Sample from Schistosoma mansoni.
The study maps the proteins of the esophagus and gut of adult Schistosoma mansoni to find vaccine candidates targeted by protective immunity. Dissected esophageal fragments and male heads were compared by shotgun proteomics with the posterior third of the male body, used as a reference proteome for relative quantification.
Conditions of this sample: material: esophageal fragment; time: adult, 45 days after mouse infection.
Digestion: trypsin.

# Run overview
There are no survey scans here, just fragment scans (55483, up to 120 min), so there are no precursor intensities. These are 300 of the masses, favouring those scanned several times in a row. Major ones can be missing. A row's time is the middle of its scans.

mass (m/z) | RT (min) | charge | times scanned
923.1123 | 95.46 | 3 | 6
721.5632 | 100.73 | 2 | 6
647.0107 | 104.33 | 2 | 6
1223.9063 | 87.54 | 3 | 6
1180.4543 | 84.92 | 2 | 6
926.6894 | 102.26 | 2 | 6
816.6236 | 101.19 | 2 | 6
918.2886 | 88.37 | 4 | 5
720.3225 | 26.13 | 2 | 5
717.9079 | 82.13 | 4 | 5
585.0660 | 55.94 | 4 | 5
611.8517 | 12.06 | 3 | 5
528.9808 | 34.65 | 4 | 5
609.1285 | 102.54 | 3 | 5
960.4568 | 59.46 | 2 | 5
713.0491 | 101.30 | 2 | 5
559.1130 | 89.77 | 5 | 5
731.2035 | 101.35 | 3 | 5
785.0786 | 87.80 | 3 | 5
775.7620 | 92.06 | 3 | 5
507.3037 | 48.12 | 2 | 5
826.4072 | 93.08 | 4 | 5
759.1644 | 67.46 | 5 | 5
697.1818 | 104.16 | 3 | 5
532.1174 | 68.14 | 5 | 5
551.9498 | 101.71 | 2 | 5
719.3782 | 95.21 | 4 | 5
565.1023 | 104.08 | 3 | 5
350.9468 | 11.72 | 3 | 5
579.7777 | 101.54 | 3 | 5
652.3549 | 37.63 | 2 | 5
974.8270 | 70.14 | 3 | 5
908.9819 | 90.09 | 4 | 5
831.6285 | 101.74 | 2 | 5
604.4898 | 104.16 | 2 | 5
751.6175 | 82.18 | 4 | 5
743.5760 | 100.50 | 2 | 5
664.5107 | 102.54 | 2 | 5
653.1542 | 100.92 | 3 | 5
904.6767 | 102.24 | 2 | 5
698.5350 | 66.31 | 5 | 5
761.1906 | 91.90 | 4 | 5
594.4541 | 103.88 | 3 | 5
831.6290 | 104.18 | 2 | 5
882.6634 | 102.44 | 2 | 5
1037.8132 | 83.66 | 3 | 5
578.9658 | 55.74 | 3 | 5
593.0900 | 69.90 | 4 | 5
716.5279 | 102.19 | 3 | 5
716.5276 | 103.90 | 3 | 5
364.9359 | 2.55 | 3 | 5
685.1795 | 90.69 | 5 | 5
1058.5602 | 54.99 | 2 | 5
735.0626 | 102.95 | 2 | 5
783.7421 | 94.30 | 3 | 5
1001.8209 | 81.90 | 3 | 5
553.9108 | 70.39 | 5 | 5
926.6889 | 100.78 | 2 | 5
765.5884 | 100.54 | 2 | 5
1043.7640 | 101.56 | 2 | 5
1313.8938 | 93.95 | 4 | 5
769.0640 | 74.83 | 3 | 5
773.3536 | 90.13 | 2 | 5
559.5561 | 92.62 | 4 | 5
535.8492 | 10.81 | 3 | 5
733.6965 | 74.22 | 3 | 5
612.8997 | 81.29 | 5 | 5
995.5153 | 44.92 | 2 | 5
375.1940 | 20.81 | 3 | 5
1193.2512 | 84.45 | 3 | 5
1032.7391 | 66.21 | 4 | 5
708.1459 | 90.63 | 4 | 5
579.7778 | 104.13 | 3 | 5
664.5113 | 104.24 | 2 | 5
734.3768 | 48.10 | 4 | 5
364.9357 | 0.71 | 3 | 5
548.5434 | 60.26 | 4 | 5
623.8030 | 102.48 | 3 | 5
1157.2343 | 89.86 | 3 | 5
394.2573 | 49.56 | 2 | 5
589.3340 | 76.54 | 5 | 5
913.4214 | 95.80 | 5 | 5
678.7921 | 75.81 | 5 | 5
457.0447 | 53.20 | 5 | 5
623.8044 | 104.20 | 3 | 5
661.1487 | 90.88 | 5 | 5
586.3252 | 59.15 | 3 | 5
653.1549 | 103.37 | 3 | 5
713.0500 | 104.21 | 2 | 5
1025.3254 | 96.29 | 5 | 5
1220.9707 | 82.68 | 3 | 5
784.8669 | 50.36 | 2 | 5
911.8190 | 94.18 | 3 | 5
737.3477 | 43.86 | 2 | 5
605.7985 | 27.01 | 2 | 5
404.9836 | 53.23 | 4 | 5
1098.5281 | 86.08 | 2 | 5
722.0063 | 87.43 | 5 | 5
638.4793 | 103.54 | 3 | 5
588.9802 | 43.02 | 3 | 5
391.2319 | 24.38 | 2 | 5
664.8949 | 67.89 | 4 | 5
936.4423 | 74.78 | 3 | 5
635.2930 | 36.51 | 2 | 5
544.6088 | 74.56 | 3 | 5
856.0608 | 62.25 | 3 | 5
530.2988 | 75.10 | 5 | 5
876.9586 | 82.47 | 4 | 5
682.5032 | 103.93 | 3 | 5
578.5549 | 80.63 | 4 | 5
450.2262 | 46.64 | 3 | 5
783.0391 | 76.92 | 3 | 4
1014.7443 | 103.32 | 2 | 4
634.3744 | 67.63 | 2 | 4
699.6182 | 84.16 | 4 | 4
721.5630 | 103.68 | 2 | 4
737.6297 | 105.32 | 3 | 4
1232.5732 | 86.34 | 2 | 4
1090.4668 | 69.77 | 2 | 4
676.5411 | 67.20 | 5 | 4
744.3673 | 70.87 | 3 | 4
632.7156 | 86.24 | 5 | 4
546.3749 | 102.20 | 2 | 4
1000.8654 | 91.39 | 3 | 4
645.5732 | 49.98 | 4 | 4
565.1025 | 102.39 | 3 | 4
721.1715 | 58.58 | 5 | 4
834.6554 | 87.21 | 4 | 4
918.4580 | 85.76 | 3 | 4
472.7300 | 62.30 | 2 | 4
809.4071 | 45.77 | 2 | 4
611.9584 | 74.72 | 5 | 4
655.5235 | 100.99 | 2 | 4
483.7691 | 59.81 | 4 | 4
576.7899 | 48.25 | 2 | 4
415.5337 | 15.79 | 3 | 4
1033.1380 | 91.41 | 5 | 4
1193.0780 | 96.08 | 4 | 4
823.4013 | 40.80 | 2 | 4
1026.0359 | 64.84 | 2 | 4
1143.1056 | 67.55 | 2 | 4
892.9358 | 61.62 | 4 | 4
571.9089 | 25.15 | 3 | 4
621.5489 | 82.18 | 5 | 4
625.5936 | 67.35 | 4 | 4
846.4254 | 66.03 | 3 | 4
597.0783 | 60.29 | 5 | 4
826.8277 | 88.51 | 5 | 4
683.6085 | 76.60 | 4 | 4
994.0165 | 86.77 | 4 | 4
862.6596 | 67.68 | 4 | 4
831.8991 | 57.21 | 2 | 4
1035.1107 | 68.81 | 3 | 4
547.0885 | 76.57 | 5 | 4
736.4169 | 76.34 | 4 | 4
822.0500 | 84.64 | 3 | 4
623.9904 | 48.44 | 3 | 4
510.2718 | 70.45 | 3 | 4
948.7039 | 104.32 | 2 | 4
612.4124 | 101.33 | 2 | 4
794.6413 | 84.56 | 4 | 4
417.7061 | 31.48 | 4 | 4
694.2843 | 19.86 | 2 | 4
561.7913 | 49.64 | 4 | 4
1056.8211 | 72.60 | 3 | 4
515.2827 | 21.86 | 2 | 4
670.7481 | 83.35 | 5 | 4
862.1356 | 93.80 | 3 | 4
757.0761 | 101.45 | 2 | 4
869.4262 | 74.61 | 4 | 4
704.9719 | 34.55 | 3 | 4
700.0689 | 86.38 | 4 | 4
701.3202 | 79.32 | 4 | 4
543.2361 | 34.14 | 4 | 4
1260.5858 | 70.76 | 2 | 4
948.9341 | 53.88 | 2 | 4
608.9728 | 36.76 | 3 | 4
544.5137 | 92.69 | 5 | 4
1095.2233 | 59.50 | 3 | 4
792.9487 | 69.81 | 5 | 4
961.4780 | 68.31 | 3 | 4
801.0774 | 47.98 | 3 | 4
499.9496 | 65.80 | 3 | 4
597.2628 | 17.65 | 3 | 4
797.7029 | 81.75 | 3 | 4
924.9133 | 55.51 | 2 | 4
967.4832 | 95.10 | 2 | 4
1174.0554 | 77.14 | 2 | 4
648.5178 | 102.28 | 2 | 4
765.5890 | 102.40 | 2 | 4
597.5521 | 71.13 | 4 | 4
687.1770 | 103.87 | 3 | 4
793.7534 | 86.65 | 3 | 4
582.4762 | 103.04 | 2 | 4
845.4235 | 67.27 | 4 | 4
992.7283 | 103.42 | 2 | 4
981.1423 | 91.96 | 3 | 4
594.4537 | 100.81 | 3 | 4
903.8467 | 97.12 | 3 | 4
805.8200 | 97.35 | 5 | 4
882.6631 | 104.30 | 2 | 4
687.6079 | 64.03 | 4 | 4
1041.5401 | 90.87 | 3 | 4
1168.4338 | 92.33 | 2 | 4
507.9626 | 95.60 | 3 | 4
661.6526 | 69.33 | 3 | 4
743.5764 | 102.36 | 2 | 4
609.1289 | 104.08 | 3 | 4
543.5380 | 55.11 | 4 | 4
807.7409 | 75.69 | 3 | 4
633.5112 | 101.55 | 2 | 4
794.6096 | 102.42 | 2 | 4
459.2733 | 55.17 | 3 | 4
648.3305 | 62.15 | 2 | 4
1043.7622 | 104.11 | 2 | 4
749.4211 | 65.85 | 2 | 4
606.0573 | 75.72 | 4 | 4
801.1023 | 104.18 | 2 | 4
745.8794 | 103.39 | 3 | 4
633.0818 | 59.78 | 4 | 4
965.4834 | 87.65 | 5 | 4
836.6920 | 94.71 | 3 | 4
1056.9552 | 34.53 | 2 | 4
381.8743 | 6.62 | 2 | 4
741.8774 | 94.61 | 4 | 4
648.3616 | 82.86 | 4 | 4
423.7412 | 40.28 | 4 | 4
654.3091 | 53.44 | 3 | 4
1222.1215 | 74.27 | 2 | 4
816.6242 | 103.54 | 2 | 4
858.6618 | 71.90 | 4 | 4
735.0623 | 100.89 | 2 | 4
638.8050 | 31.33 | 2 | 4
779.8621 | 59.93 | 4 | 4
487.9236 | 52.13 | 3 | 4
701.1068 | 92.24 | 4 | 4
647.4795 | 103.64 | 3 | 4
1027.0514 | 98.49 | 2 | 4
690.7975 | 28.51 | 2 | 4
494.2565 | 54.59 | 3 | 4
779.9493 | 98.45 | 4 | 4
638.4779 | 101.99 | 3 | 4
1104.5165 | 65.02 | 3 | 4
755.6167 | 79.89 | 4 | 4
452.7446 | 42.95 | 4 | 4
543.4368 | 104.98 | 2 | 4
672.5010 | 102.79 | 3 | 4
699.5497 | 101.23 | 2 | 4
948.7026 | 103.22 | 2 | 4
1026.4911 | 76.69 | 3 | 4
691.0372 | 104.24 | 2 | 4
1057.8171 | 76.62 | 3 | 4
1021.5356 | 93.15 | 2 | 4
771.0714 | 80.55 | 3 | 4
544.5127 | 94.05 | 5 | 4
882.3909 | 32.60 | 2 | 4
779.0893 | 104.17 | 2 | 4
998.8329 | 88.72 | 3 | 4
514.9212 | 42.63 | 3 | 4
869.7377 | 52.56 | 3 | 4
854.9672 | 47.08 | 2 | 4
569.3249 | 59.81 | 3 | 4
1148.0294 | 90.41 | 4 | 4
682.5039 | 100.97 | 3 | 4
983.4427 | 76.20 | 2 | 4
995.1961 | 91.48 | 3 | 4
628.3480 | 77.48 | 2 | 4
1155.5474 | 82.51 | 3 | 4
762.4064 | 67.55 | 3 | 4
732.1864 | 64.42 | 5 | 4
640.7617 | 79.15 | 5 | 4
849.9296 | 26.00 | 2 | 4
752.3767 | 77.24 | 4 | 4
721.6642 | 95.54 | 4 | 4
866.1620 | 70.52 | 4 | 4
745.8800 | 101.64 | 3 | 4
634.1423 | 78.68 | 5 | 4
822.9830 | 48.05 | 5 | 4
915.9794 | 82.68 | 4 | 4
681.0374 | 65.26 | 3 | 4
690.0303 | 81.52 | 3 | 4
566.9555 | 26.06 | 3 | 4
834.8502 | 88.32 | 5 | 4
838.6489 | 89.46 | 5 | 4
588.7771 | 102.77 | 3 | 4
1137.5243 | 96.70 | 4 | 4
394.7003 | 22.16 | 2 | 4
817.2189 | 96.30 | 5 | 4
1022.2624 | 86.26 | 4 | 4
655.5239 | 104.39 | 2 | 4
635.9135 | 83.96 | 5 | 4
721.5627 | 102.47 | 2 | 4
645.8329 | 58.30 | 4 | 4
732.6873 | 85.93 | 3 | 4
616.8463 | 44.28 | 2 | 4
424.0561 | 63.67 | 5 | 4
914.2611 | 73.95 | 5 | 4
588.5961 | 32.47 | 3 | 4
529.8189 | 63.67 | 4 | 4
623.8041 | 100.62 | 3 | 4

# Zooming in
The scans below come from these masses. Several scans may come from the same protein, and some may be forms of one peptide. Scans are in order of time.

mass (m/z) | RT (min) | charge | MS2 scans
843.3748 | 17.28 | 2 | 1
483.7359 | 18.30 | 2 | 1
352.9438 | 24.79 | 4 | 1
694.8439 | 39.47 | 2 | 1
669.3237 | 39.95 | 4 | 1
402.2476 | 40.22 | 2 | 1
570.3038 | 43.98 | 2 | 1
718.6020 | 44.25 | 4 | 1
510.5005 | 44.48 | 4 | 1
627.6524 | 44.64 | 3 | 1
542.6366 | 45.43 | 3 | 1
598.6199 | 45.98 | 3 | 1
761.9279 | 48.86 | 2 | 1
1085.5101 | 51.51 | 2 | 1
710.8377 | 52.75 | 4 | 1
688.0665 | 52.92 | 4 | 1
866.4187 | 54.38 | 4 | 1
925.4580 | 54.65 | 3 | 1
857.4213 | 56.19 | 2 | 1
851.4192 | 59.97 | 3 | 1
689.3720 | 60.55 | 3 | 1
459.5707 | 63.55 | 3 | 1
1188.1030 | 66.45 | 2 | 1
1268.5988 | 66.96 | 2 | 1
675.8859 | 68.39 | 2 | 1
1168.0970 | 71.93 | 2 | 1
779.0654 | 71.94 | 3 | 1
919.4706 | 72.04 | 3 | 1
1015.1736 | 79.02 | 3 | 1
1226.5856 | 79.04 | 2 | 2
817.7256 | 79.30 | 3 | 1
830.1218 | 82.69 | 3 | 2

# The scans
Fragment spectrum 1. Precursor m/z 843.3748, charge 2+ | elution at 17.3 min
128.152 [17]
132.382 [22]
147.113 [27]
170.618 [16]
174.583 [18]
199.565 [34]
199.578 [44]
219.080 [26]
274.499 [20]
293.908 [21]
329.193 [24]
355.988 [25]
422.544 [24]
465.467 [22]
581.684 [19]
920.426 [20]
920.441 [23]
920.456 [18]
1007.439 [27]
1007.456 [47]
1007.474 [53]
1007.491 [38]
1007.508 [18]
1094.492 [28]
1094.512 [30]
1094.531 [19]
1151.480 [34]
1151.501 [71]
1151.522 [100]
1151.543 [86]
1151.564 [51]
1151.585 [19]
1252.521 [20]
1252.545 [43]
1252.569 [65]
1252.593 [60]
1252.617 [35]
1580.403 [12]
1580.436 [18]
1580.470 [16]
Proposed sequence: MSSQTGSSTSTSNTGPR [fairly confident]
Identified fragments: b2+ at 219.08, y3+ at 329.19, y9+ at 920.44, y10+ at 1007.47, y11+ at 1094.51, y12+ at 1151.52, y13+ at 1252.57

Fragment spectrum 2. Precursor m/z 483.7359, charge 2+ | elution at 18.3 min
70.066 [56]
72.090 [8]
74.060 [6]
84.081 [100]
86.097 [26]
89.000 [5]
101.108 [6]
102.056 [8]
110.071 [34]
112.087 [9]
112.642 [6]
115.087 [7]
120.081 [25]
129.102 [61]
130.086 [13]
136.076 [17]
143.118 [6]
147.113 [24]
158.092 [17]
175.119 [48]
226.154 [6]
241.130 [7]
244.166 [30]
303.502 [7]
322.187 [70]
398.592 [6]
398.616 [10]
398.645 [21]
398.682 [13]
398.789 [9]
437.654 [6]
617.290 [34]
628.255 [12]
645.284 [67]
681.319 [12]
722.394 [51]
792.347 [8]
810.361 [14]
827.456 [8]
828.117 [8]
Proposed sequence: REETEFR [fairly confident]
Identified fragments: immonium T at 74.06, immonium E at 102.06, immonium R-NH3 at 112.09, immonium F at 120.08, y1-NH3+ at 158.09, y1+ at 175.12, y2+ at 322.19, a5+ at 617.29, b5-NH3+ at 628.26, b5+ at 645.28, y5+ at 681.32, b6+ at 792.35, y6+ at 810.36

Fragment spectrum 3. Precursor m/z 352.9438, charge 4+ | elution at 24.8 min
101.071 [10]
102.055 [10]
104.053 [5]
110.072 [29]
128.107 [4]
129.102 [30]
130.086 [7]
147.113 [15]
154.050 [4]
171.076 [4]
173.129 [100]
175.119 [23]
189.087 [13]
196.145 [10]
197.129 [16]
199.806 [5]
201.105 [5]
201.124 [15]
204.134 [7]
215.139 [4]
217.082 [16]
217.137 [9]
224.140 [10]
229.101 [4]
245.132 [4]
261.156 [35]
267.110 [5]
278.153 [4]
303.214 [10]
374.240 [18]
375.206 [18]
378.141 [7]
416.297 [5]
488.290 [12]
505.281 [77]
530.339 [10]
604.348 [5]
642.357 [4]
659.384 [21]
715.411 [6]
Proposed sequence: QLIEEHENLKR [confident]
Identified fragments: a1+ at 101.07, immonium E at 102.06, immonium H at 110.07, y1+ at 175.12, b2-H2O+ at 224.14, y2+ at 303.21, y3+ at 416.30, y4+ at 530.34, y5-NH3+ at 642.36, y5+ at 659.38
Probably mixed in: TVMIGGK (2+), giving y1+ at 147.11, b2+ at 201.12, y2+ at 204.13, y3+ at 261.16, y4+ at 374.24, y5+ at 505.28, y6+ at 604.35

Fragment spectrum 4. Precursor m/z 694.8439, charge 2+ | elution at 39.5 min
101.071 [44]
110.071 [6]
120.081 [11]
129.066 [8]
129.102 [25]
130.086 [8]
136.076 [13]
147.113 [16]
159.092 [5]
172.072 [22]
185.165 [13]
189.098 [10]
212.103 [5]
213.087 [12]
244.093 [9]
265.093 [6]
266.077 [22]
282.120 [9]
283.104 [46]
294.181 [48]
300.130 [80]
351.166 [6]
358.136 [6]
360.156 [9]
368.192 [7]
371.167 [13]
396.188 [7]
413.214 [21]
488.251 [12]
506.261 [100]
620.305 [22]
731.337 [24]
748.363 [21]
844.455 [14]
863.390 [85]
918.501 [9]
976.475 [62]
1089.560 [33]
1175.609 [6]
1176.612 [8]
Proposed sequence: NGQLIDQNPDFK [confident]
Identified fragments: immonium Q at 101.07, immonium F at 120.08, y1-H2O+ at 129.10, y1-NH3+ at 130.09, y1+ at 147.11, b2+ at 172.07, NP internal at 212.10, PD internal at 213.09, DQ internal at 244.09, b3-H2O+ at 282.12, b3-NH3+ at 283.10, y2+ at 294.18, b3+ at 300.13, DQN internal at 358.14, PDF internal at 360.16, b4-NH3+ at 396.19, b4+ at 413.21, y4-H2O+ at 488.25, y4+ at 506.26, y5+ at 620.31, y6-NH3+ at 731.34, y6+ at 748.36, y7+ at 863.39, y8+ at 976.48, y9+ at 1089.56

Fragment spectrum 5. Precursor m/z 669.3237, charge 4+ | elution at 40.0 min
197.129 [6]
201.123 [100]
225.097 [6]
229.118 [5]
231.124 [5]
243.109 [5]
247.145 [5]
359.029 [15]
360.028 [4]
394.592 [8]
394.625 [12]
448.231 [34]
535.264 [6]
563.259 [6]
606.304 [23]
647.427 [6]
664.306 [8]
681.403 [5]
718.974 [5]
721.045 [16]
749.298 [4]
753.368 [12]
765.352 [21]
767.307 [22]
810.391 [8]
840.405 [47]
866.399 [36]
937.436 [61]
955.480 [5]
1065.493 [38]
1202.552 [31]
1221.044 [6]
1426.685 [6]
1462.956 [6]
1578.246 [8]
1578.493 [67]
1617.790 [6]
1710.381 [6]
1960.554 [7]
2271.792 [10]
Proposed sequence: DLQNAHSHLTQNLHQATTTDSWR [fairly confident]
Identified fragments: a2+ at 201.12, HS internal at 225.10, b2+ at 229.12, QN internal at 243.11, y3+ at 448.23, y4+ at 563.26, y5+ at 664.31, y6+ at 765.35, y7+ at 866.40, y8+ at 937.44, y9+ at 1065.49, y10+ at 1202.55

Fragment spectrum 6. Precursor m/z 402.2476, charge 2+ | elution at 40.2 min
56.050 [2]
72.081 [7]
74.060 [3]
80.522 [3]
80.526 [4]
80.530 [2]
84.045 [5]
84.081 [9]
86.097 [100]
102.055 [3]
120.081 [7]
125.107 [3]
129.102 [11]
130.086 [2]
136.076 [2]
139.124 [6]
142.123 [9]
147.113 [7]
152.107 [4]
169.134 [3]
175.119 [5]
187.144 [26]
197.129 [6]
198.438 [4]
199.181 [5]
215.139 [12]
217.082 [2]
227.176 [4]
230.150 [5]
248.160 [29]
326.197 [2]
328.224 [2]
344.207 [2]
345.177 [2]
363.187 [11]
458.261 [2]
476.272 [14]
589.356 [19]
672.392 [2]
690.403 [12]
Proposed sequence: LTIIDTK [leaning]; or LTLLDTK [doubtful]
Leucine and isoleucine cannot be told apart here.
Identified fragments (first sequence): immonium T at 74.06, immonium K-NH3 at 84.08, immonium L/I at 86.10, y1-H2O+ at 129.10, y1-NH3+ at 130.09, y1+ at 147.11, a2+ at 187.14, b2-H2O+ at 197.13, II-CO internal at 199.18, b2+ at 215.14, DT internal at 217.08, II internal at 227.18, y2-H2O+ at 230.15, y2+ at 248.16, b3+ at 328.22, y3-H2O+ at 345.18, y3+ at 363.19, y4-H2O+ at 458.26, y4+ at 476.27, y5+ at 589.36, y6-H2O+ at 672.39, y6+ at 690.40

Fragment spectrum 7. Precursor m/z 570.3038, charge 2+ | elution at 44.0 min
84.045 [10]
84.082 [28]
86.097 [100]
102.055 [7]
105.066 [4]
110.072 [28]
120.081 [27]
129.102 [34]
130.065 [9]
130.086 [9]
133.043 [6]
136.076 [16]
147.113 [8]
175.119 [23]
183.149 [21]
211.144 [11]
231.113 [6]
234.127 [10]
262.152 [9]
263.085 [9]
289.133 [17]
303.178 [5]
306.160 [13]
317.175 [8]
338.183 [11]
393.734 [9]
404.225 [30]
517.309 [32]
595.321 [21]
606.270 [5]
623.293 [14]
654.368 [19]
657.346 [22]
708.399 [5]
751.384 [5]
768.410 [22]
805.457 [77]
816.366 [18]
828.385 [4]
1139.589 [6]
Proposed sequence: (-17.03)-QFINHITQR [confident]
Identified fragments: a1+ at 84.05, immonium L/I at 86.10, immonium H at 110.07, immonium F at 120.08, y1+ at 175.12, a2+ at 231.11, y2+ at 303.18, y3+ at 404.23, y4+ at 517.31, b5-NH3+ at 606.27, b5+ at 623.29, y5+ at 654.37, y6-NH3+ at 751.38, y6+ at 768.41, precursor+ at 1139.59

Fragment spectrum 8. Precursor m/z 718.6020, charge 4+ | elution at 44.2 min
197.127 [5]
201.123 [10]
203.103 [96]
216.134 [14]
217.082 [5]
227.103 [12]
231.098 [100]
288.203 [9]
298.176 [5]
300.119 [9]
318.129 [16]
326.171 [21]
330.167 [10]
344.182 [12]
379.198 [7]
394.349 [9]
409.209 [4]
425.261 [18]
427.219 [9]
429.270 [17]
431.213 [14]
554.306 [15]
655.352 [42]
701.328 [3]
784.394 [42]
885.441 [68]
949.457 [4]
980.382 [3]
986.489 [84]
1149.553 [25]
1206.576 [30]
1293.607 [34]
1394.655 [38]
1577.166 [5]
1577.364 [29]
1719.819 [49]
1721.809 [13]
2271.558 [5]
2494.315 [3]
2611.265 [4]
Proposed sequence: TELTTDIYSKPEVTSGYTTETEHIR [confident]
Identified fragments: VT internal at 201.12, a2+ at 203.10, SK internal at 216.13, TD internal at 217.08, PE internal at 227.10, b2+ at 231.10, y2+ at 288.20, TTD-H2O internal at 300.12, TTD internal at 318.13, b3-H2O+ at 326.17, TDI internal at 330.17, b3+ at 344.18, YSK internal at 379.20, y3+ at 425.26, b4-H2O+ at 427.22, LTTD internal at 431.21, y4+ at 554.31, y5+ at 655.35, y6+ at 784.39, y7+ at 885.44, y8+ at 986.49, y9+ at 1149.55, y10+ at 1206.58, y11+ at 1293.61, y12+ at 1394.66, y15+ at 1719.82

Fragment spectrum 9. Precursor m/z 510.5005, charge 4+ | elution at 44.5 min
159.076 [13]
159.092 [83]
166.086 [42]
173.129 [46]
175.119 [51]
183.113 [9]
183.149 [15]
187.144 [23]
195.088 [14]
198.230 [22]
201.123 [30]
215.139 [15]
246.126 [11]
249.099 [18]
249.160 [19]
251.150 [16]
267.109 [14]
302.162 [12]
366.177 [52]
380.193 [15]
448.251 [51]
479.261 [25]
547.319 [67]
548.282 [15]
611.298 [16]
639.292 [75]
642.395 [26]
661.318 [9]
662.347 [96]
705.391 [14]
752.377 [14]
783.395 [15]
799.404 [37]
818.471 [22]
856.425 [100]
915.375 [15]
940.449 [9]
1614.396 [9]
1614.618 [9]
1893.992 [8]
Proposed sequence: VEHLC(+57.02)ITGSWGHDVSSVR [confident]
Identified fragments: TG internal at 159.08, immonium W at 159.09, y1+ at 175.12, IT-CO internal at 187.14, GH internal at 195.09, a2+ at 201.12, IT internal at 215.14, EH-H2O internal at 249.10, HL internal at 251.15, EH internal at 267.11, b3+ at 366.18, EHL internal at 380.19, y4+ at 448.25, b4+ at 479.26, y5+ at 547.32, a5+ at 611.30, b5+ at 639.29, y6+ at 662.35, b6+ at 752.38, y7+ at 799.40, y8+ at 856.43

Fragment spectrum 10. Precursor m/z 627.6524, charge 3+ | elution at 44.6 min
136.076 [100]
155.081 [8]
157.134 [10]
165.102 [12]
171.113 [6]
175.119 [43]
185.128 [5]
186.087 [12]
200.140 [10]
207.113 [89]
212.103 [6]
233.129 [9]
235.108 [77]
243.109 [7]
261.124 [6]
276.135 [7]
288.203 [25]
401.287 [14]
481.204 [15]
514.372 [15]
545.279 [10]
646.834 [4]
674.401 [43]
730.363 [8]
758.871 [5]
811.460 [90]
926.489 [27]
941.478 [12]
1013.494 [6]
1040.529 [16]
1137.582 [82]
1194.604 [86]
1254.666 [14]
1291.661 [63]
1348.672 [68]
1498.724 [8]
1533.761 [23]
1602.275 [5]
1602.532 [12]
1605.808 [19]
Proposed sequence: YAIGQGPGPNDHC(+57.02)LIIR [confident]
Identified fragments: immonium Y at 136.08, GP internal at 155.08, AI-CO internal at 157.13, IG internal at 171.11, y1+ at 175.12, AI internal at 185.13, GQ internal at 186.09, a2+ at 207.11, PN internal at 212.10, b2+ at 235.11, GQG internal at 243.11, y2+ at 288.20, y3+ at 401.29, PGPND internal at 481.20, y4+ at 514.37, y5+ at 674.40, y13-NH3++ at 730.36, y14-NH3++ at 758.87, y6+ at 811.46, y7+ at 926.49, y8+ at 1040.53, y9+ at 1137.58, y10+ at 1194.60, y11+ at 1291.66, y12+ at 1348.67, y14+ at 1533.76

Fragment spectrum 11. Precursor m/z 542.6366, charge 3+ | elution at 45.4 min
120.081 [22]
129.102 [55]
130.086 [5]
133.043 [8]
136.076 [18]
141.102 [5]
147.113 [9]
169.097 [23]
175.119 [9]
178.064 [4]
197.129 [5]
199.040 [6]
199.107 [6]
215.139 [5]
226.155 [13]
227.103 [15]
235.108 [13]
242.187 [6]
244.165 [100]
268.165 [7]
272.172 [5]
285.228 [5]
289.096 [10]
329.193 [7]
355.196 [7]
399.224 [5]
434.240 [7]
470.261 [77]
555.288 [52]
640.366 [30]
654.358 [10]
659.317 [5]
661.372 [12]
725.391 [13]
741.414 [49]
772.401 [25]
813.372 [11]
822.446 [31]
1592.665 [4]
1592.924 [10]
Proposed sequence: IKLEC(+57.02)QITGIPEPK [confident]
Identified fragments: y1-H2O+ at 129.10, y1-NH3+ at 130.09, immonium C(cam) at 133.04, y1+ at 147.11, IT-H2O internal at 197.13, PE-CO internal at 199.11, IT internal at 215.14, y2-H2O+ at 226.16, PE internal at 227.10, b2+ at 242.19, y2+ at 244.17, GIP internal at 268.17, C(+57.02)Q internal at 289.10, y3-H2O+ at 355.20, b7-H2O++ at 434.24, y4+ at 470.26, y6+ at 640.37, y7+ at 741.41, b6+ at 772.40
Probably mixed in: DFPAVPEGPR (2+), giving y1+ at 175.12, y2+ at 272.17, y3+ at 329.19, y5+ at 555.29, y6+ at 654.36, y7+ at 725.39, b8+ at 813.37, y8+ at 822.45

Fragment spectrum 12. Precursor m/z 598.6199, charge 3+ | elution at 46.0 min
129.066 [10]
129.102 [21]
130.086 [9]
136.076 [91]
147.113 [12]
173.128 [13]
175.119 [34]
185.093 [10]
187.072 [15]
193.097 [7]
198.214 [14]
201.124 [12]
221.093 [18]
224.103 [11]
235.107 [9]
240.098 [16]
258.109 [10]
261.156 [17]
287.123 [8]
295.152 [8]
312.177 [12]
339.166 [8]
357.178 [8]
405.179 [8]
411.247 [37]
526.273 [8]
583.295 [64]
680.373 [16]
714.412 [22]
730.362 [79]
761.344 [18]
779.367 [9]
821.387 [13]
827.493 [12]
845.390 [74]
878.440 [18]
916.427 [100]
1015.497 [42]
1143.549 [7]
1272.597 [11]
Proposed sequence: YGTTVEQVADFGDVHR [confident]
Identified fragments: immonium Y at 136.08, TV-CO internal at 173.13, y1+ at 175.12, AD internal at 187.07, a2+ at 193.10, TV internal at 201.12, b2+ at 221.09, EQ-H2O internal at 240.10, EQ internal at 258.11, y2-NH3+ at 295.15, y2+ at 312.18, VEQ-H2O internal at 339.17, VEQ internal at 357.18, b4-H2O+ at 405.18, y3+ at 411.25, y4+ at 526.27, y5+ at 583.30, y6+ at 730.36, b7-H2O+ at 761.34, y7+ at 845.39, y8+ at 916.43, y9+ at 1015.50, y10+ at 1143.55, y11+ at 1272.60

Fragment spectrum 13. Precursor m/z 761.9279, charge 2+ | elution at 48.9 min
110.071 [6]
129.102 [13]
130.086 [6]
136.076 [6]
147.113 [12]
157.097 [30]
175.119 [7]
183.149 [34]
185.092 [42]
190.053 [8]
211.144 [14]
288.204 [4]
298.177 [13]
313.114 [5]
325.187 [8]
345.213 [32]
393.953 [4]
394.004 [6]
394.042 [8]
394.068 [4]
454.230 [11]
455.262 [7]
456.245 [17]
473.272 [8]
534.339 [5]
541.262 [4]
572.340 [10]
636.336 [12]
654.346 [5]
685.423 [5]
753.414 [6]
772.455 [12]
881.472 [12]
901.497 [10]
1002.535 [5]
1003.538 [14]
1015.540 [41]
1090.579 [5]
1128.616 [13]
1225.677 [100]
Proposed sequence: SPIPINESLVQPTK [confident]
Identified fragments: y1-H2O+ at 129.10, y1-NH3+ at 130.09, y1+ at 147.11, a2+ at 157.10, PI-CO internal at 183.15, b2+ at 185.09, PI internal at 211.14, b3+ at 298.18, PIN internal at 325.19, y3+ at 345.21, PINE internal at 454.23, y4-H2O+ at 455.26, y4-NH3+ at 456.25, y4+ at 473.27, PINES internal at 541.26, y5+ at 572.34, PINESL internal at 654.35, y6+ at 685.42, precursor-NH3++ at 753.41, y7+ at 772.46, y8+ at 901.50, y9+ at 1015.54, y10+ at 1128.62, y11+ at 1225.68

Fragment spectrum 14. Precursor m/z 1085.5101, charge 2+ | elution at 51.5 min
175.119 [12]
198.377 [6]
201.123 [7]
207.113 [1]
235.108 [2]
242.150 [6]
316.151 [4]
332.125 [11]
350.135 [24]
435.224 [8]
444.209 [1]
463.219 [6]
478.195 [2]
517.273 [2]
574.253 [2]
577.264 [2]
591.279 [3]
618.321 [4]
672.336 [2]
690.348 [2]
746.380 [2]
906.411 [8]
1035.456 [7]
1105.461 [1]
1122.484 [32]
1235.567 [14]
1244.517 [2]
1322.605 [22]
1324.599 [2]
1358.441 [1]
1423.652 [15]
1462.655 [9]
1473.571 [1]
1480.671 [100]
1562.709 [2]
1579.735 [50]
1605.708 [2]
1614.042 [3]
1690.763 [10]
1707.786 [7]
Proposed sequence: FSDIQVGTSLSEC(+57.02)QTNLDR [confident]
Identified fragments: y1+ at 175.12, SL internal at 201.12, a2+ at 207.11, b2+ at 235.11, IQ internal at 242.15, SDI internal at 316.15, b3-H2O+ at 332.13, b3+ at 350.14, a4+ at 435.22, SDIQ internal at 444.21, b4+ at 463.22, y4+ at 517.27, b5-NH3+ at 574.25, b5+ at 591.28, y5+ at 618.32, b6-H2O+ at 672.34, b6+ at 690.35, y6+ at 746.38, y7+ at 906.41, y8+ at 1035.46, y9-NH3+ at 1105.46, y9+ at 1122.48, y10+ at 1235.57, y11+ at 1322.61, y12+ at 1423.65, y13-H2O+ at 1462.66, y13+ at 1480.67, y14-NH3+ at 1562.71, y14+ at 1579.74, y15-NH3+ at 1690.76, y15+ at 1707.79

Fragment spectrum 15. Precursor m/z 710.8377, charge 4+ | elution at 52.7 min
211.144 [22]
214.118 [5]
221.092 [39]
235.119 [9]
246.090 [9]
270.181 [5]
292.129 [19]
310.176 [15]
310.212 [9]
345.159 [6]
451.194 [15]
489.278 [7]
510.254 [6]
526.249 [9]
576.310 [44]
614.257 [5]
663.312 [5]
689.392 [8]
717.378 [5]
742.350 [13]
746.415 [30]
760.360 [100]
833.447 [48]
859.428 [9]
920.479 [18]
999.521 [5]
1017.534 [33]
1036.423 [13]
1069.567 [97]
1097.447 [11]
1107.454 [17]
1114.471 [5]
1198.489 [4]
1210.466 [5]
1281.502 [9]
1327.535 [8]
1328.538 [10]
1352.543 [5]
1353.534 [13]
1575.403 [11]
Proposed sequence: GYAAEEEREYEMNVVPIVPHTDYK picked at isotope +1 [fairly confident]
Identified fragments: PI internal at 211.14, NV internal at 214.12, b2+ at 221.09, PH internal at 235.12, MN internal at 246.09, b3+ at 292.13, y2+ at 310.18, VPI internal at 310.21, b4-H2O+ at 345.16, PHTD internal at 451.19, y4+ at 526.25, y10-NH3++ at 576.31, PHTDY internal at 614.26, y5+ at 663.31, y6-H2O+ at 742.35, y6+ at 760.36, y7+ at 859.43, y9+ at 1069.57, b10+ at 1198.49, b11+ at 1327.54, b11+ isotope at 1328.54

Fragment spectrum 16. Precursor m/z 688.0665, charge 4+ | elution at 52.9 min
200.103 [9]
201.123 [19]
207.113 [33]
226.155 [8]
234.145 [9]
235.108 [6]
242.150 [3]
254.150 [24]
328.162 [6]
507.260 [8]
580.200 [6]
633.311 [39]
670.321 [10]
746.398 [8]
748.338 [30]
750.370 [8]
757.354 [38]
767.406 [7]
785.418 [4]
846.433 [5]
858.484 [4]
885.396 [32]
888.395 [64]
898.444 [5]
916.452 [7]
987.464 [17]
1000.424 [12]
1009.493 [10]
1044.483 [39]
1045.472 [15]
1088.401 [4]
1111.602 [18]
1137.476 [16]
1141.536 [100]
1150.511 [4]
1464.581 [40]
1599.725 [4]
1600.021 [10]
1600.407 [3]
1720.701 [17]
Proposed sequence: TVAQQLGSMIGAQPDDHDHN(+0.98)GQSWR [fairly confident]
Identified fragments: b2+ at 201.12, IGA internal at 242.15, b3-H2O+ at 254.15, AQQ internal at 328.16, PDDHD internal at 580.20, y5+ at 633.31, y6+ at 748.34, b8-H2O+ at 767.41, b8+ at 785.42, y7+ at 885.40, b9-H2O+ at 898.44, b9+ at 916.45, y8+ at 1000.42, y9+ at 1137.48, y12+ at 1464.58, y15+ at 1720.70

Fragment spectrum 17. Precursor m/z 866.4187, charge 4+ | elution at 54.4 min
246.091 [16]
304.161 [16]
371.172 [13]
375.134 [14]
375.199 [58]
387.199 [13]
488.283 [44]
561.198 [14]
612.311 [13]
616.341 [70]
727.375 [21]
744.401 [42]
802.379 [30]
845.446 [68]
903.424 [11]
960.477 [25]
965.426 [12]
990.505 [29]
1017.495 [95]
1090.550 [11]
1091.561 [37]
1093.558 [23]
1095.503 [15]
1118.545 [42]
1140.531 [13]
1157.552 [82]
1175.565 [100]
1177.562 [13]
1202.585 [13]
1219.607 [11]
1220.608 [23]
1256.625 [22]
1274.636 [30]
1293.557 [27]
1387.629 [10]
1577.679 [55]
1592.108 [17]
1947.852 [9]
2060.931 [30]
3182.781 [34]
Proposed sequence: MNEADKITTSSDFHPSWIQVGTGDTQQIAER [fairly confident]
Identified fragments: b2+ at 246.09, y2+ at 304.16, PSW internal at 371.17, b3+ at 375.13, y3+ at 375.20, y4+ at 488.28, b5+ at 561.20, PSWIQ internal at 612.31, y5+ at 616.34, y6-NH3+ at 727.38, y6+ at 744.40, b7+ at 802.38, y7+ at 845.45, b8+ at 903.42, y8+ at 960.48, b17-H2O++ at 965.43, y9+ at 1017.50, y10+ at 1118.55, y11-H2O+ at 1157.55, y11+ at 1175.57, y21-H2O++ at 1177.56, y12-H2O+ at 1256.63, y12+ at 1274.64, b12+ at 1293.56, b14+ at 1577.68, b17+ at 1947.85, b18+ at 2060.93

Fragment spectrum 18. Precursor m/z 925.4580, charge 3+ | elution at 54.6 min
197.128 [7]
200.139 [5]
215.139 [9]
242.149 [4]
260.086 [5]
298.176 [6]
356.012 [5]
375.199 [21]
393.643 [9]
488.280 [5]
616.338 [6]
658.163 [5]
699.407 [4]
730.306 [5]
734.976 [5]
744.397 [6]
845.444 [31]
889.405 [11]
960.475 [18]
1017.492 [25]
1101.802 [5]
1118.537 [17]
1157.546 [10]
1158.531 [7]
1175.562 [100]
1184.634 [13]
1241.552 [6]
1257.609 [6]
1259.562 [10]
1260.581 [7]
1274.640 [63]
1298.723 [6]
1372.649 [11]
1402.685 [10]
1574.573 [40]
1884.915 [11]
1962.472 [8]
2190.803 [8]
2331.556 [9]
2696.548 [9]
Against scan 17, the neutral mass is about 688.29 Da lighter. Recurring here: that scan's y5+, y6+, y7+, y8+, y9+, y10+, y11+ and y12+. Moved by the same mass: scan 17's b14+ to 889.41 (b8+ here), b17+ to 1259.56 (b11+ here), b18+ to 1372.65 (b12+ here).
Proposed sequence: ITTSSDFHPSWIQVGTGDTQQIAER [fairly confident]
Identified fragments: b2-H2O+ at 197.13, b2+ at 215.14, IQ internal at 242.15, b3-H2O+ at 298.18, y3+ at 375.20, y4+ at 488.28, y5+ at 616.34, y6+ at 744.40, y7+ at 845.44, b8+ at 889.41, y8+ at 960.48, y9+ at 1017.49, y10+ at 1118.54, y11-H2O+ at 1157.55, y11-NH3+ at 1158.53, y11+ at 1175.56, b11-H2O+ at 1241.55, y12-NH3+ at 1257.61, b11+ at 1259.56, y12+ at 1274.64, b12+ at 1372.65, y13+ at 1402.69

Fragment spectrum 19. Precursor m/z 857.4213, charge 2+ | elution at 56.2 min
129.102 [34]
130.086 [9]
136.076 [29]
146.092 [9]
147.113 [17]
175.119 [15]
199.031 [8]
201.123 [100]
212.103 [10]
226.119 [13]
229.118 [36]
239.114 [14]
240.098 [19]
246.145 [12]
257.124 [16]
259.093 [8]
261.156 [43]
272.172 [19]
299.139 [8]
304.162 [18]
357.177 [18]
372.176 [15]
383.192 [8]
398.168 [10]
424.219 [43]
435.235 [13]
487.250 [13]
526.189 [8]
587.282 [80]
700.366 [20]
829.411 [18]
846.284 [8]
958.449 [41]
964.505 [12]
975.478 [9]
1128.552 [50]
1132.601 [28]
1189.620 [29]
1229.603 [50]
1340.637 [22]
Proposed sequence: DLQQTGLEEIYYNK [confident]
Identified fragments: y1-H2O+ at 129.10, y1-NH3+ at 130.09, immonium Y at 136.08, y1+ at 147.11, a2+ at 201.12, b2+ at 229.12, QQ internal at 257.12, EE internal at 259.09, y2+ at 261.16, b3+ at 357.18, LEE internal at 372.18, y3+ at 424.22, y4+ at 587.28, y5+ at 700.37, y6+ at 829.41, y7+ at 958.45, y9+ at 1128.55, y10+ at 1229.60, y11-NH3+ at 1340.64

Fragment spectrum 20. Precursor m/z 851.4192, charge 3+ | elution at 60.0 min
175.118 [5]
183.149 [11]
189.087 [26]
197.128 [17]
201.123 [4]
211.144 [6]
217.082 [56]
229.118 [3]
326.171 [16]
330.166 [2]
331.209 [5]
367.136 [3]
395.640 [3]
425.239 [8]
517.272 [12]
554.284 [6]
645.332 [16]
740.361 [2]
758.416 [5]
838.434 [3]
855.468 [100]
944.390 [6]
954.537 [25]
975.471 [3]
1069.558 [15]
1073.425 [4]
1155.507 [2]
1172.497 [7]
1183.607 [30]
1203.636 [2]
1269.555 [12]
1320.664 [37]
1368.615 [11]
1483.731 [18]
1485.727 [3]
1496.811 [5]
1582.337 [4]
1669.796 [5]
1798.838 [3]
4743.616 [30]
Proposed sequence: SELPVEVEWYHNDVPIQGEVGR [confident]
Identified fragments: y1+ at 175.12, LP-CO internal at 183.15, a2+ at 189.09, PV internal at 197.13, VE-CO internal at 201.12, LP internal at 211.14, b2+ at 217.08, VE internal at 229.12, PVE internal at 326.17, b3+ at 330.17, y3+ at 331.21, HND internal at 367.14, PVEV internal at 425.24, y5+ at 517.27, PVEVE internal at 554.28, y6+ at 645.33, PVEVEW internal at 740.36, y7+ at 758.42, y8-NH3+ at 838.43, y8+ at 855.47, y9+ at 954.54, y10+ at 1069.56, y11+ at 1183.61, y12+ at 1320.66, y13+ at 1483.73, y14+ at 1669.80, y15+ at 1798.84

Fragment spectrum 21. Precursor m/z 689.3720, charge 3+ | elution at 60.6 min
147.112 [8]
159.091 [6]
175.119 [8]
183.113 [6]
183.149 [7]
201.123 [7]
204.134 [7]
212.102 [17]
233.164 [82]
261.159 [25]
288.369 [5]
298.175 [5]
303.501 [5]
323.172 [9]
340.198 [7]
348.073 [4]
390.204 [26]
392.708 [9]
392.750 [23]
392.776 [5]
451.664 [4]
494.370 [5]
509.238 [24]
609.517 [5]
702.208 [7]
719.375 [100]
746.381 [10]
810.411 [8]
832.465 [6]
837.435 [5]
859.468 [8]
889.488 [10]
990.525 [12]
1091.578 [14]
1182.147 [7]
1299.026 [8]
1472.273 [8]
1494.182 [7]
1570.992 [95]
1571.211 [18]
Proposed sequence: FIEVPNKFTTGLPLSSMGK [confident]
Identified fragments: y1+ at 147.11, LS-H2O internal at 183.11, LS internal at 201.12, y2+ at 204.13, PN internal at 212.10, a2+ at 233.16, b2+ at 261.16, PLS internal at 298.18, PNK internal at 340.20, b3+ at 390.20, y5+ at 509.24, y7+ at 719.38, y8+ at 832.47, y9+ at 889.49, y10+ at 990.53, y11+ at 1091.58

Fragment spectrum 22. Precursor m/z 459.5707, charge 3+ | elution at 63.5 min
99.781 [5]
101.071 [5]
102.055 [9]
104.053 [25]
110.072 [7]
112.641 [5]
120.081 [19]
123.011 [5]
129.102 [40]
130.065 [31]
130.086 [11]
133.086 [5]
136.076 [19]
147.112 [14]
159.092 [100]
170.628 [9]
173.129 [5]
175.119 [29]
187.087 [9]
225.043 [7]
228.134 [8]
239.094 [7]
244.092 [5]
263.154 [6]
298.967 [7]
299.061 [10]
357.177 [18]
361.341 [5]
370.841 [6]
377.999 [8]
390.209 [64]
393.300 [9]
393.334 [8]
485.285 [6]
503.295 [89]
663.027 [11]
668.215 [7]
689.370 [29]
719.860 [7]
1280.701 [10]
Proposed sequence: LNELSMWLSQR [confident]
Identified fragments: immonium Q at 101.07, immonium E at 102.06, immonium M at 104.05, immonium W at 159.09, y1+ at 175.12, b2+ at 228.13, NE internal at 244.09, b3+ at 357.18, y3+ at 390.21, y4-H2O+ at 485.29, y4+ at 503.30, y5+ at 689.37

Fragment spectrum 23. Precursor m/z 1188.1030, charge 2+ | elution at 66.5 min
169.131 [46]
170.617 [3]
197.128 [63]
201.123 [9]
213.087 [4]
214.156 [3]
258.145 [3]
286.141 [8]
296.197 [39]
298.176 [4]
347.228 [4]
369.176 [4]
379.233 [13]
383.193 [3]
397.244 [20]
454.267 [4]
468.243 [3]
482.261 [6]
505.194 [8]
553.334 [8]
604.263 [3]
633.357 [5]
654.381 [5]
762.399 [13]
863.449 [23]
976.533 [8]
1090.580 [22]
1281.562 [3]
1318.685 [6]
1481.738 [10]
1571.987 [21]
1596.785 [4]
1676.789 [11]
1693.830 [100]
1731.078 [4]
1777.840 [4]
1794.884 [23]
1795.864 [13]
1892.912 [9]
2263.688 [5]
Proposed sequence: DGIPVVTPDYEVNLTENTASLK [confident]
Identified fragments: PV internal at 197.13, VT internal at 201.12, PD internal at 213.09, a3+ at 258.15, b3+ at 286.14, PVV internal at 296.20, VTP internal at 298.18, y3+ at 347.23, b4+ at 383.19, PVVT internal at 397.24, a5+ at 454.27, b5+ at 482.26, PDYE internal at 505.19, PDYEV internal at 604.26, y6+ at 633.36, y7+ at 762.40, y8+ at 863.45, y9+ at 976.53, y10+ at 1090.58, y12+ at 1318.69, y13+ at 1481.74, y14+ at 1596.79, y15-NH3+ at 1676.79, y15+ at 1693.83, y16-NH3+ at 1777.84, y16+ at 1794.88

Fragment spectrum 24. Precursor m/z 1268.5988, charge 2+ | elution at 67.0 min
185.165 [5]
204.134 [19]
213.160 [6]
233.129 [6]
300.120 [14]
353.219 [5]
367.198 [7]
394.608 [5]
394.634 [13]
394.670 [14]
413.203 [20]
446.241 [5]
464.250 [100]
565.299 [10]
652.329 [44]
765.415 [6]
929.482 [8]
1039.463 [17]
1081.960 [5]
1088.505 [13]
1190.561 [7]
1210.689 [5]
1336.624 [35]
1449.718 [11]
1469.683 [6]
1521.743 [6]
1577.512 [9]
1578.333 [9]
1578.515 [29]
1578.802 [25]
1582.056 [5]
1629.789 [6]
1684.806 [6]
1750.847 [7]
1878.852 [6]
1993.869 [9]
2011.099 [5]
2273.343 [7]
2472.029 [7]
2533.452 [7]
Proposed sequence: ISETLNEDNAIFTC(+57.02)YISTPYGK [fairly confident]
Identified fragments: y2+ at 204.13, y3+ at 367.20, b4-H2O+ at 413.20, y4-H2O+ at 446.24, y4+ at 464.25, y5+ at 565.30, y6+ at 652.33, y7+ at 765.42, y9+ at 1088.51, y11+ at 1336.62, y12+ at 1449.72, y16+ at 1878.85

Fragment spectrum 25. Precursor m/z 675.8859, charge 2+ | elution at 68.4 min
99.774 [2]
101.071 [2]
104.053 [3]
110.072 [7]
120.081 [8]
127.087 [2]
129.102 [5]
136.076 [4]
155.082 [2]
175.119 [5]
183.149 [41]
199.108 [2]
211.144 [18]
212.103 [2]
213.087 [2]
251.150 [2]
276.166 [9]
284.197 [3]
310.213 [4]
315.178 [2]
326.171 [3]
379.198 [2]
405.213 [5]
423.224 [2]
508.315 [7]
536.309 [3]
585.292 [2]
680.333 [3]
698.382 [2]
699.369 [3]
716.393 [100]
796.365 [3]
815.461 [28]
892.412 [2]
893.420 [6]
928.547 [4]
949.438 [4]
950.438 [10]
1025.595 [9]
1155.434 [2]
Proposed sequence: (-17.03)-QITPIVPTIETR [confident]
Identified fragments: immonium Q at 101.07, y1+ at 175.12, PI-CO internal at 183.15, TP internal at 199.11, PI internal at 211.14, y2+ at 276.17, PIV internal at 310.21, b3+ at 326.17, y3+ at 405.21, b4+ at 423.22, a5+ at 508.32, b5+ at 536.31, y6-H2O+ at 698.38, y6-NH3+ at 699.37, y6+ at 716.39, y7+ at 815.46, y8+ at 928.55, y9+ at 1025.60

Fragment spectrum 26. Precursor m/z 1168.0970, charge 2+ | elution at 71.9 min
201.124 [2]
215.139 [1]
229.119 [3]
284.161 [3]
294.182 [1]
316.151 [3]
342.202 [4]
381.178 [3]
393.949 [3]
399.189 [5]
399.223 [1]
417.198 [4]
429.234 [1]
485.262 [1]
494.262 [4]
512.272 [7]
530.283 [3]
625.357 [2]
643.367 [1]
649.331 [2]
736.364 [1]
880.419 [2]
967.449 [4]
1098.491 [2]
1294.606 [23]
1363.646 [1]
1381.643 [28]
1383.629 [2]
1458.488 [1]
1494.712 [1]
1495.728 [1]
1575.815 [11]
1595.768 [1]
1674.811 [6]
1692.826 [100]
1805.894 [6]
Proposed sequence: TSIDLLPTISPVMSGSSPEFTR [confident]
Identified fragments: SI internal at 201.12, TI internal at 215.14, ID internal at 229.12, b3-H2O+ at 284.16, SID internal at 316.15, IDL internal at 342.20, b4-H2O+ at 399.19, PTIS internal at 399.22, b4+ at 417.20, SIDL internal at 429.23, b5-H2O+ at 512.27, b5+ at 530.28, b6-H2O+ at 625.36, b6+ at 643.37, y5+ at 649.33, y6+ at 736.36, y8+ at 880.42, y9+ at 967.45, y10+ at 1098.49, y12+ at 1294.61, y13-H2O+ at 1363.65, y13+ at 1381.64, y14+ at 1494.71, y14+ isotope at 1495.73, y15+ at 1595.77, y16-H2O+ at 1674.81, y16+ at 1692.83, y17+ at 1805.89

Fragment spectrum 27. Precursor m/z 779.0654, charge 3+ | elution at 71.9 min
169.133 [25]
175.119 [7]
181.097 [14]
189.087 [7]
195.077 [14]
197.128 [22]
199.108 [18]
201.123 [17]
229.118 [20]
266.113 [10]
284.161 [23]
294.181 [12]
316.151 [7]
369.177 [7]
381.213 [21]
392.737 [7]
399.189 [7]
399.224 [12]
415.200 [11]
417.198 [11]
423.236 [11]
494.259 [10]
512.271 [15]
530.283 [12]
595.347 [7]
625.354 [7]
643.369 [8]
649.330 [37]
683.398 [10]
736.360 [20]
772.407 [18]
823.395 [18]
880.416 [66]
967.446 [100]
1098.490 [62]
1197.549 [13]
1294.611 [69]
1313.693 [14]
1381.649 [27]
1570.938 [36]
The same neutral mass as scan 26, in a different charge state and at about the same time. Shared peaks include scan 26's b6+, y5+, y6+, y8+, y9+, y10+, y12+ and y13+.
Proposed sequence: TSIDLLPTISPVMSGSSPEFTR [confident]
Identified fragments: PV-CO internal at 169.13, y1+ at 175.12, PT-H2O internal at 181.10, b2+ at 189.09, PV internal at 197.13, PT internal at 199.11, SI internal at 201.12, ID internal at 229.12, b3-H2O+ at 284.16, SID internal at 316.15, b4-H2O+ at 399.19, PTIS internal at 399.22, SPVM internal at 415.20, b4+ at 417.20, y3+ at 423.24, b5-H2O+ at 512.27, b5+ at 530.28, PTISPV internal at 595.35, b6-H2O+ at 625.35, b6+ at 643.37, y5+ at 649.33, y6+ at 736.36, y7+ at 823.40, y8+ at 880.42, y9+ at 967.45, y10+ at 1098.49, y11+ at 1197.55, y12+ at 1294.61, y13+ at 1381.65

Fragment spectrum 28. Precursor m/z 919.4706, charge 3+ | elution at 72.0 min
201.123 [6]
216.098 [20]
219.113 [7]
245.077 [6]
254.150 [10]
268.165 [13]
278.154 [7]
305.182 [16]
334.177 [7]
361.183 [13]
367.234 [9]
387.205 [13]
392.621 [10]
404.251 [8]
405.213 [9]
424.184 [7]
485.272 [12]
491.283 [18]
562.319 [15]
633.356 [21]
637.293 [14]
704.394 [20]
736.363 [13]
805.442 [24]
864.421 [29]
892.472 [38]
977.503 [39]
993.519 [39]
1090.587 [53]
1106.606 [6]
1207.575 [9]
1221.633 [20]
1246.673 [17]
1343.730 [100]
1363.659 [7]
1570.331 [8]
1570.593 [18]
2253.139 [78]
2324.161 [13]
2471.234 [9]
Proposed sequence: SQLGVTTQSYLDELDLTSTAAASVTGK [confident]
Identified fragments: b2+ at 216.10, y3+ at 305.18, y4+ at 404.25, b5+ at 485.27, y5+ at 491.28, y6+ at 562.32, y7+ at 633.36, y8+ at 704.39, y9+ at 805.44, y10+ at 892.47, y11+ at 993.52, y12+ at 1106.61, y13+ at 1221.63

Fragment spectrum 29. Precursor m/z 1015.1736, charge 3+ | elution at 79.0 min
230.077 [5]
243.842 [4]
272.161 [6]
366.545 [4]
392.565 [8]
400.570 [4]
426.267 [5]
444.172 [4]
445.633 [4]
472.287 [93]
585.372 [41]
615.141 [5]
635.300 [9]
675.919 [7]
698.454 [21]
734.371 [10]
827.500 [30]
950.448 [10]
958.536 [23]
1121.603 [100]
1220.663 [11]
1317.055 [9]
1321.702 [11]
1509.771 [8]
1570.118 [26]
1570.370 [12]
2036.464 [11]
Proposed sequence: TGIYEAVATNPLGSC(+57.02)STTVYMEILPSIR [fairly confident]
Identified fragments: b3+ at 272.16, y4+ at 472.29, y5+ at 585.37, b6+ at 635.30, y6+ at 698.45, b7+ at 734.37, y7+ at 827.50, y8+ at 958.54, y9+ at 1121.60, y10+ at 1220.66, y11+ at 1321.70

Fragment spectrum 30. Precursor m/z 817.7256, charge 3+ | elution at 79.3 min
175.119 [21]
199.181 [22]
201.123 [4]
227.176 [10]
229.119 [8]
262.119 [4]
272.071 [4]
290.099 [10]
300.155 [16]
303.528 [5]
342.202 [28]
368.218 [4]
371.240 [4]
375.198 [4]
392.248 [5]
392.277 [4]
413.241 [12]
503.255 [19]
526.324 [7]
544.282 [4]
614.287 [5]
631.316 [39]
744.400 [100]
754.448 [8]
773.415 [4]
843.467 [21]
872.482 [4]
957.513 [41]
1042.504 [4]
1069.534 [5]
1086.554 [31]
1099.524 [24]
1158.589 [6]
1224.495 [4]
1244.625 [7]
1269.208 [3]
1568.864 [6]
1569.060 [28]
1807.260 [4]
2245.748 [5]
Proposed sequence: LLDLAMEC(+57.02)FNSAENVIQQAER [confident]
Identified fragments: y1+ at 175.12, a2+ at 199.18, LD-CO internal at 201.12, b2+ at 227.18, LD internal at 229.12, FN internal at 262.12, DLA internal at 300.16, b3+ at 342.20, y3+ at 375.20, LDLA internal at 413.24, y4+ at 503.26, b5+ at 526.32, y5-NH3+ at 614.29, y5+ at 631.32, y6+ at 744.40, y7+ at 843.47, y8+ at 957.51, y9-NH3+ at 1069.53, y9+ at 1086.55, y11+ at 1244.63

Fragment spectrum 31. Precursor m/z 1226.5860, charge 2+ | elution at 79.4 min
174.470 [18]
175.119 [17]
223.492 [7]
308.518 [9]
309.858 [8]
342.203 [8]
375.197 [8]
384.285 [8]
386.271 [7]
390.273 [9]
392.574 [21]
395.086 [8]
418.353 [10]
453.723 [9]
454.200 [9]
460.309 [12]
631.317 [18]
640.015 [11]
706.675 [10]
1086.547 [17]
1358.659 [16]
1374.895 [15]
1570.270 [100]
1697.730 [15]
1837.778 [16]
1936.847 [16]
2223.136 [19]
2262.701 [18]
Proposed sequence: LLDLAMEC(+57.02)FNSAENVIQQAER picked at isotope +1 [fairly confident]
Identified fragments: y1+ at 175.12, b3+ at 342.20, y3+ at 375.20, y5+ at 631.32, y9+ at 1086.55, y12+ at 1358.66

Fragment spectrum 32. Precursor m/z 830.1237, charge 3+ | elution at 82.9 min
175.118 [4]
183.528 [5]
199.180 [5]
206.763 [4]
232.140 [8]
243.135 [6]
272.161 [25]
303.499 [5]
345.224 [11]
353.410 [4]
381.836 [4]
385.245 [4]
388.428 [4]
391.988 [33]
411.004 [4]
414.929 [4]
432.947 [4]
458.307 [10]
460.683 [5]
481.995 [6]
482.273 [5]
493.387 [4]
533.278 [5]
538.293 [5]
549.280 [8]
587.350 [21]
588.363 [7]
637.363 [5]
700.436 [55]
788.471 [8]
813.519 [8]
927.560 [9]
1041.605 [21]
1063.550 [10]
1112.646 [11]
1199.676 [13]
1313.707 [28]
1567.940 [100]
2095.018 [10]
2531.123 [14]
Proposed sequence: TGLLEPSHNLLNSANNLLELLGR [confident]
Identified fragments: y1+ at 175.12, y2+ at 232.14, LE internal at 243.14, b3+ at 272.16, y3+ at 345.22, b4+ at 385.25, y4+ at 458.31, PSHNL internal at 549.28, y5+ at 587.35, y6+ at 700.44, y7+ at 813.52, y8+ at 927.56, y9+ at 1041.61, y10+ at 1112.65, y11+ at 1199.68, y12+ at 1313.71

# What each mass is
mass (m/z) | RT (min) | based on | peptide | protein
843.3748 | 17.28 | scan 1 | MSSQTGSSTSTSNTGPR | Nesprin-1 (A0A5K4FED1)
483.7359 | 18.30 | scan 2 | REETEFR | Nesprin-1 (A0A5K4FED1)
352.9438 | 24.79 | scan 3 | QLIEEHENLKR | Nesprin-1 (A0A5K4FED1)
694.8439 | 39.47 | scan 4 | NGQLIDQNPDFK | Nesprin-1 (A0A5K4FED1)
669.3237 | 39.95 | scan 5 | DLQNAHSHLTQNLHQATTTDSWR | Nesprin-1 (A0A5K4FED1)
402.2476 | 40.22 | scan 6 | LTIIDTK (I or L uncertain) | Nesprin-1 (A0A5K4FED1)
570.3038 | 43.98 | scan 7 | (-17.03)-QFINHITQR | Nesprin-1 (A0A5K4FED1)
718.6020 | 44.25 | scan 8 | TELTTDIYSKPEVTSGYTTETEHIR | Nesprin-1 (A0A5K4FED1)
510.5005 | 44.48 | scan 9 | VEHLC(+57.02)ITGSWGHDVSSVR | Nesprin-1 (A0A5K4FED1)
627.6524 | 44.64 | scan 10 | YAIGQGPGPNDHC(+57.02)LIIR | Nesprin-1 (A0A5K4FED1)
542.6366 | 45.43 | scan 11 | IKLEC(+57.02)QITGIPEPK | Nesprin-1 (A0A5K4FED1)
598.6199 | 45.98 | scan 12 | YGTTVEQVADFGDVHR | Nesprin-1 (A0A5K4FED1)
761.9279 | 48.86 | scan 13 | SPIPINESLVQPTK | Nesprin-1 (A0A5K4FED1)
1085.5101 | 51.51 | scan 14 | FSDIQVGTSLSEC(+57.02)QTNLDR | Nesprin-1 (A0A5K4FED1)
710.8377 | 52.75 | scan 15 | GYAAEEEREYEMNVVPIVPHTDYK picked at isotope +1 | Nesprin-1 (A0A5K4FED1)
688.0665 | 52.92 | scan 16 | TVAQQLGSMIGAQPDDHDHN(+0.98)GQSWR | Nesprin-1 (A0A5K4FED1)
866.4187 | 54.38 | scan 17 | MNEADKITTSSDFHPSWIQVGTGDTQQIAER | Nesprin-1 (A0A5K4FED1)
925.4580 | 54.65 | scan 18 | ITTSSDFHPSWIQVGTGDTQQIAER | Nesprin-1 (A0A5K4FED1)
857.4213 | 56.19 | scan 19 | DLQQTGLEEIYYNK | Nesprin-1 (A0A5K4FED1)
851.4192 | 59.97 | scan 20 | SELPVEVEWYHNDVPIQGEVGR | Nesprin-1 (A0A5K4FED1)
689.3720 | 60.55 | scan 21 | FIEVPNKFTTGLPLSSMGK | Nesprin-1 (A0A5K4FED1)
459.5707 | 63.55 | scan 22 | LNELSMWLSQR | Nesprin-1 (A0A5K4FED1)
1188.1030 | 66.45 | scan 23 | DGIPVVTPDYEVNLTENTASLK | Nesprin-1 (A0A5K4FED1)
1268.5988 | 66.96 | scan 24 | ISETLNEDNAIFTC(+57.02)YISTPYGK | Nesprin-1 (A0A5K4FED1)
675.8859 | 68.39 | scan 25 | (-17.03)-QITPIVPTIETR | Nesprin-1 (A0A5K4FED1)
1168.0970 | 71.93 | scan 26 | TSIDLLPTISPVMSGSSPEFTR | Nesprin-1 (A0A5K4FED1)
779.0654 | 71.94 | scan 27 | TSIDLLPTISPVMSGSSPEFTR | Nesprin-1 (A0A5K4FED1)
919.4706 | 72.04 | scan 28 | SQLGVTTQSYLDELDLTSTAAASVTGK | Nesprin-1 (A0A5K4FED1)
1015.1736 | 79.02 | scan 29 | TGIYEAVATNPLGSC(+57.02)STTVYMEILPSIR | Nesprin-1 (A0A5K4FED1)
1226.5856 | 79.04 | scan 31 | LLDLAMEC(+57.02)FNSAENVIQQAER picked at isotope +1 | Nesprin-1 (A0A5K4FED1)
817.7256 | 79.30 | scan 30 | LLDLAMEC(+57.02)FNSAENVIQQAER | Nesprin-1 (A0A5K4FED1)
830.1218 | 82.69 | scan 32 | TGLLEPSHNLLNSANNLLELLGR | Nesprin-1 (A0A5K4FED1)

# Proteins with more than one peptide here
- Scans 1, 2, 3, 4, 5, 6, 7, 8, 9, 10, 11, 12, 13, 14, 15, 16, 17, 18, 19, 20, 21, 22, 23, 24, 25, 26, 27, 28, 29, 30, 31 and 32: 30 peptides of Nesprin-1 (A0A5K4FED1). These scans cover residues 135-224, 287-305, 315-337, 445-458, 491-517, 545-562, 573-588, 669-699, 720-728, 833-876, 1215-1258, 1265-1285, 1336-1347, 1421-1442, 1612-1625, 1766-1815, 1860-1876, 2040-2051 and 2139-2187 of its 5676 residues.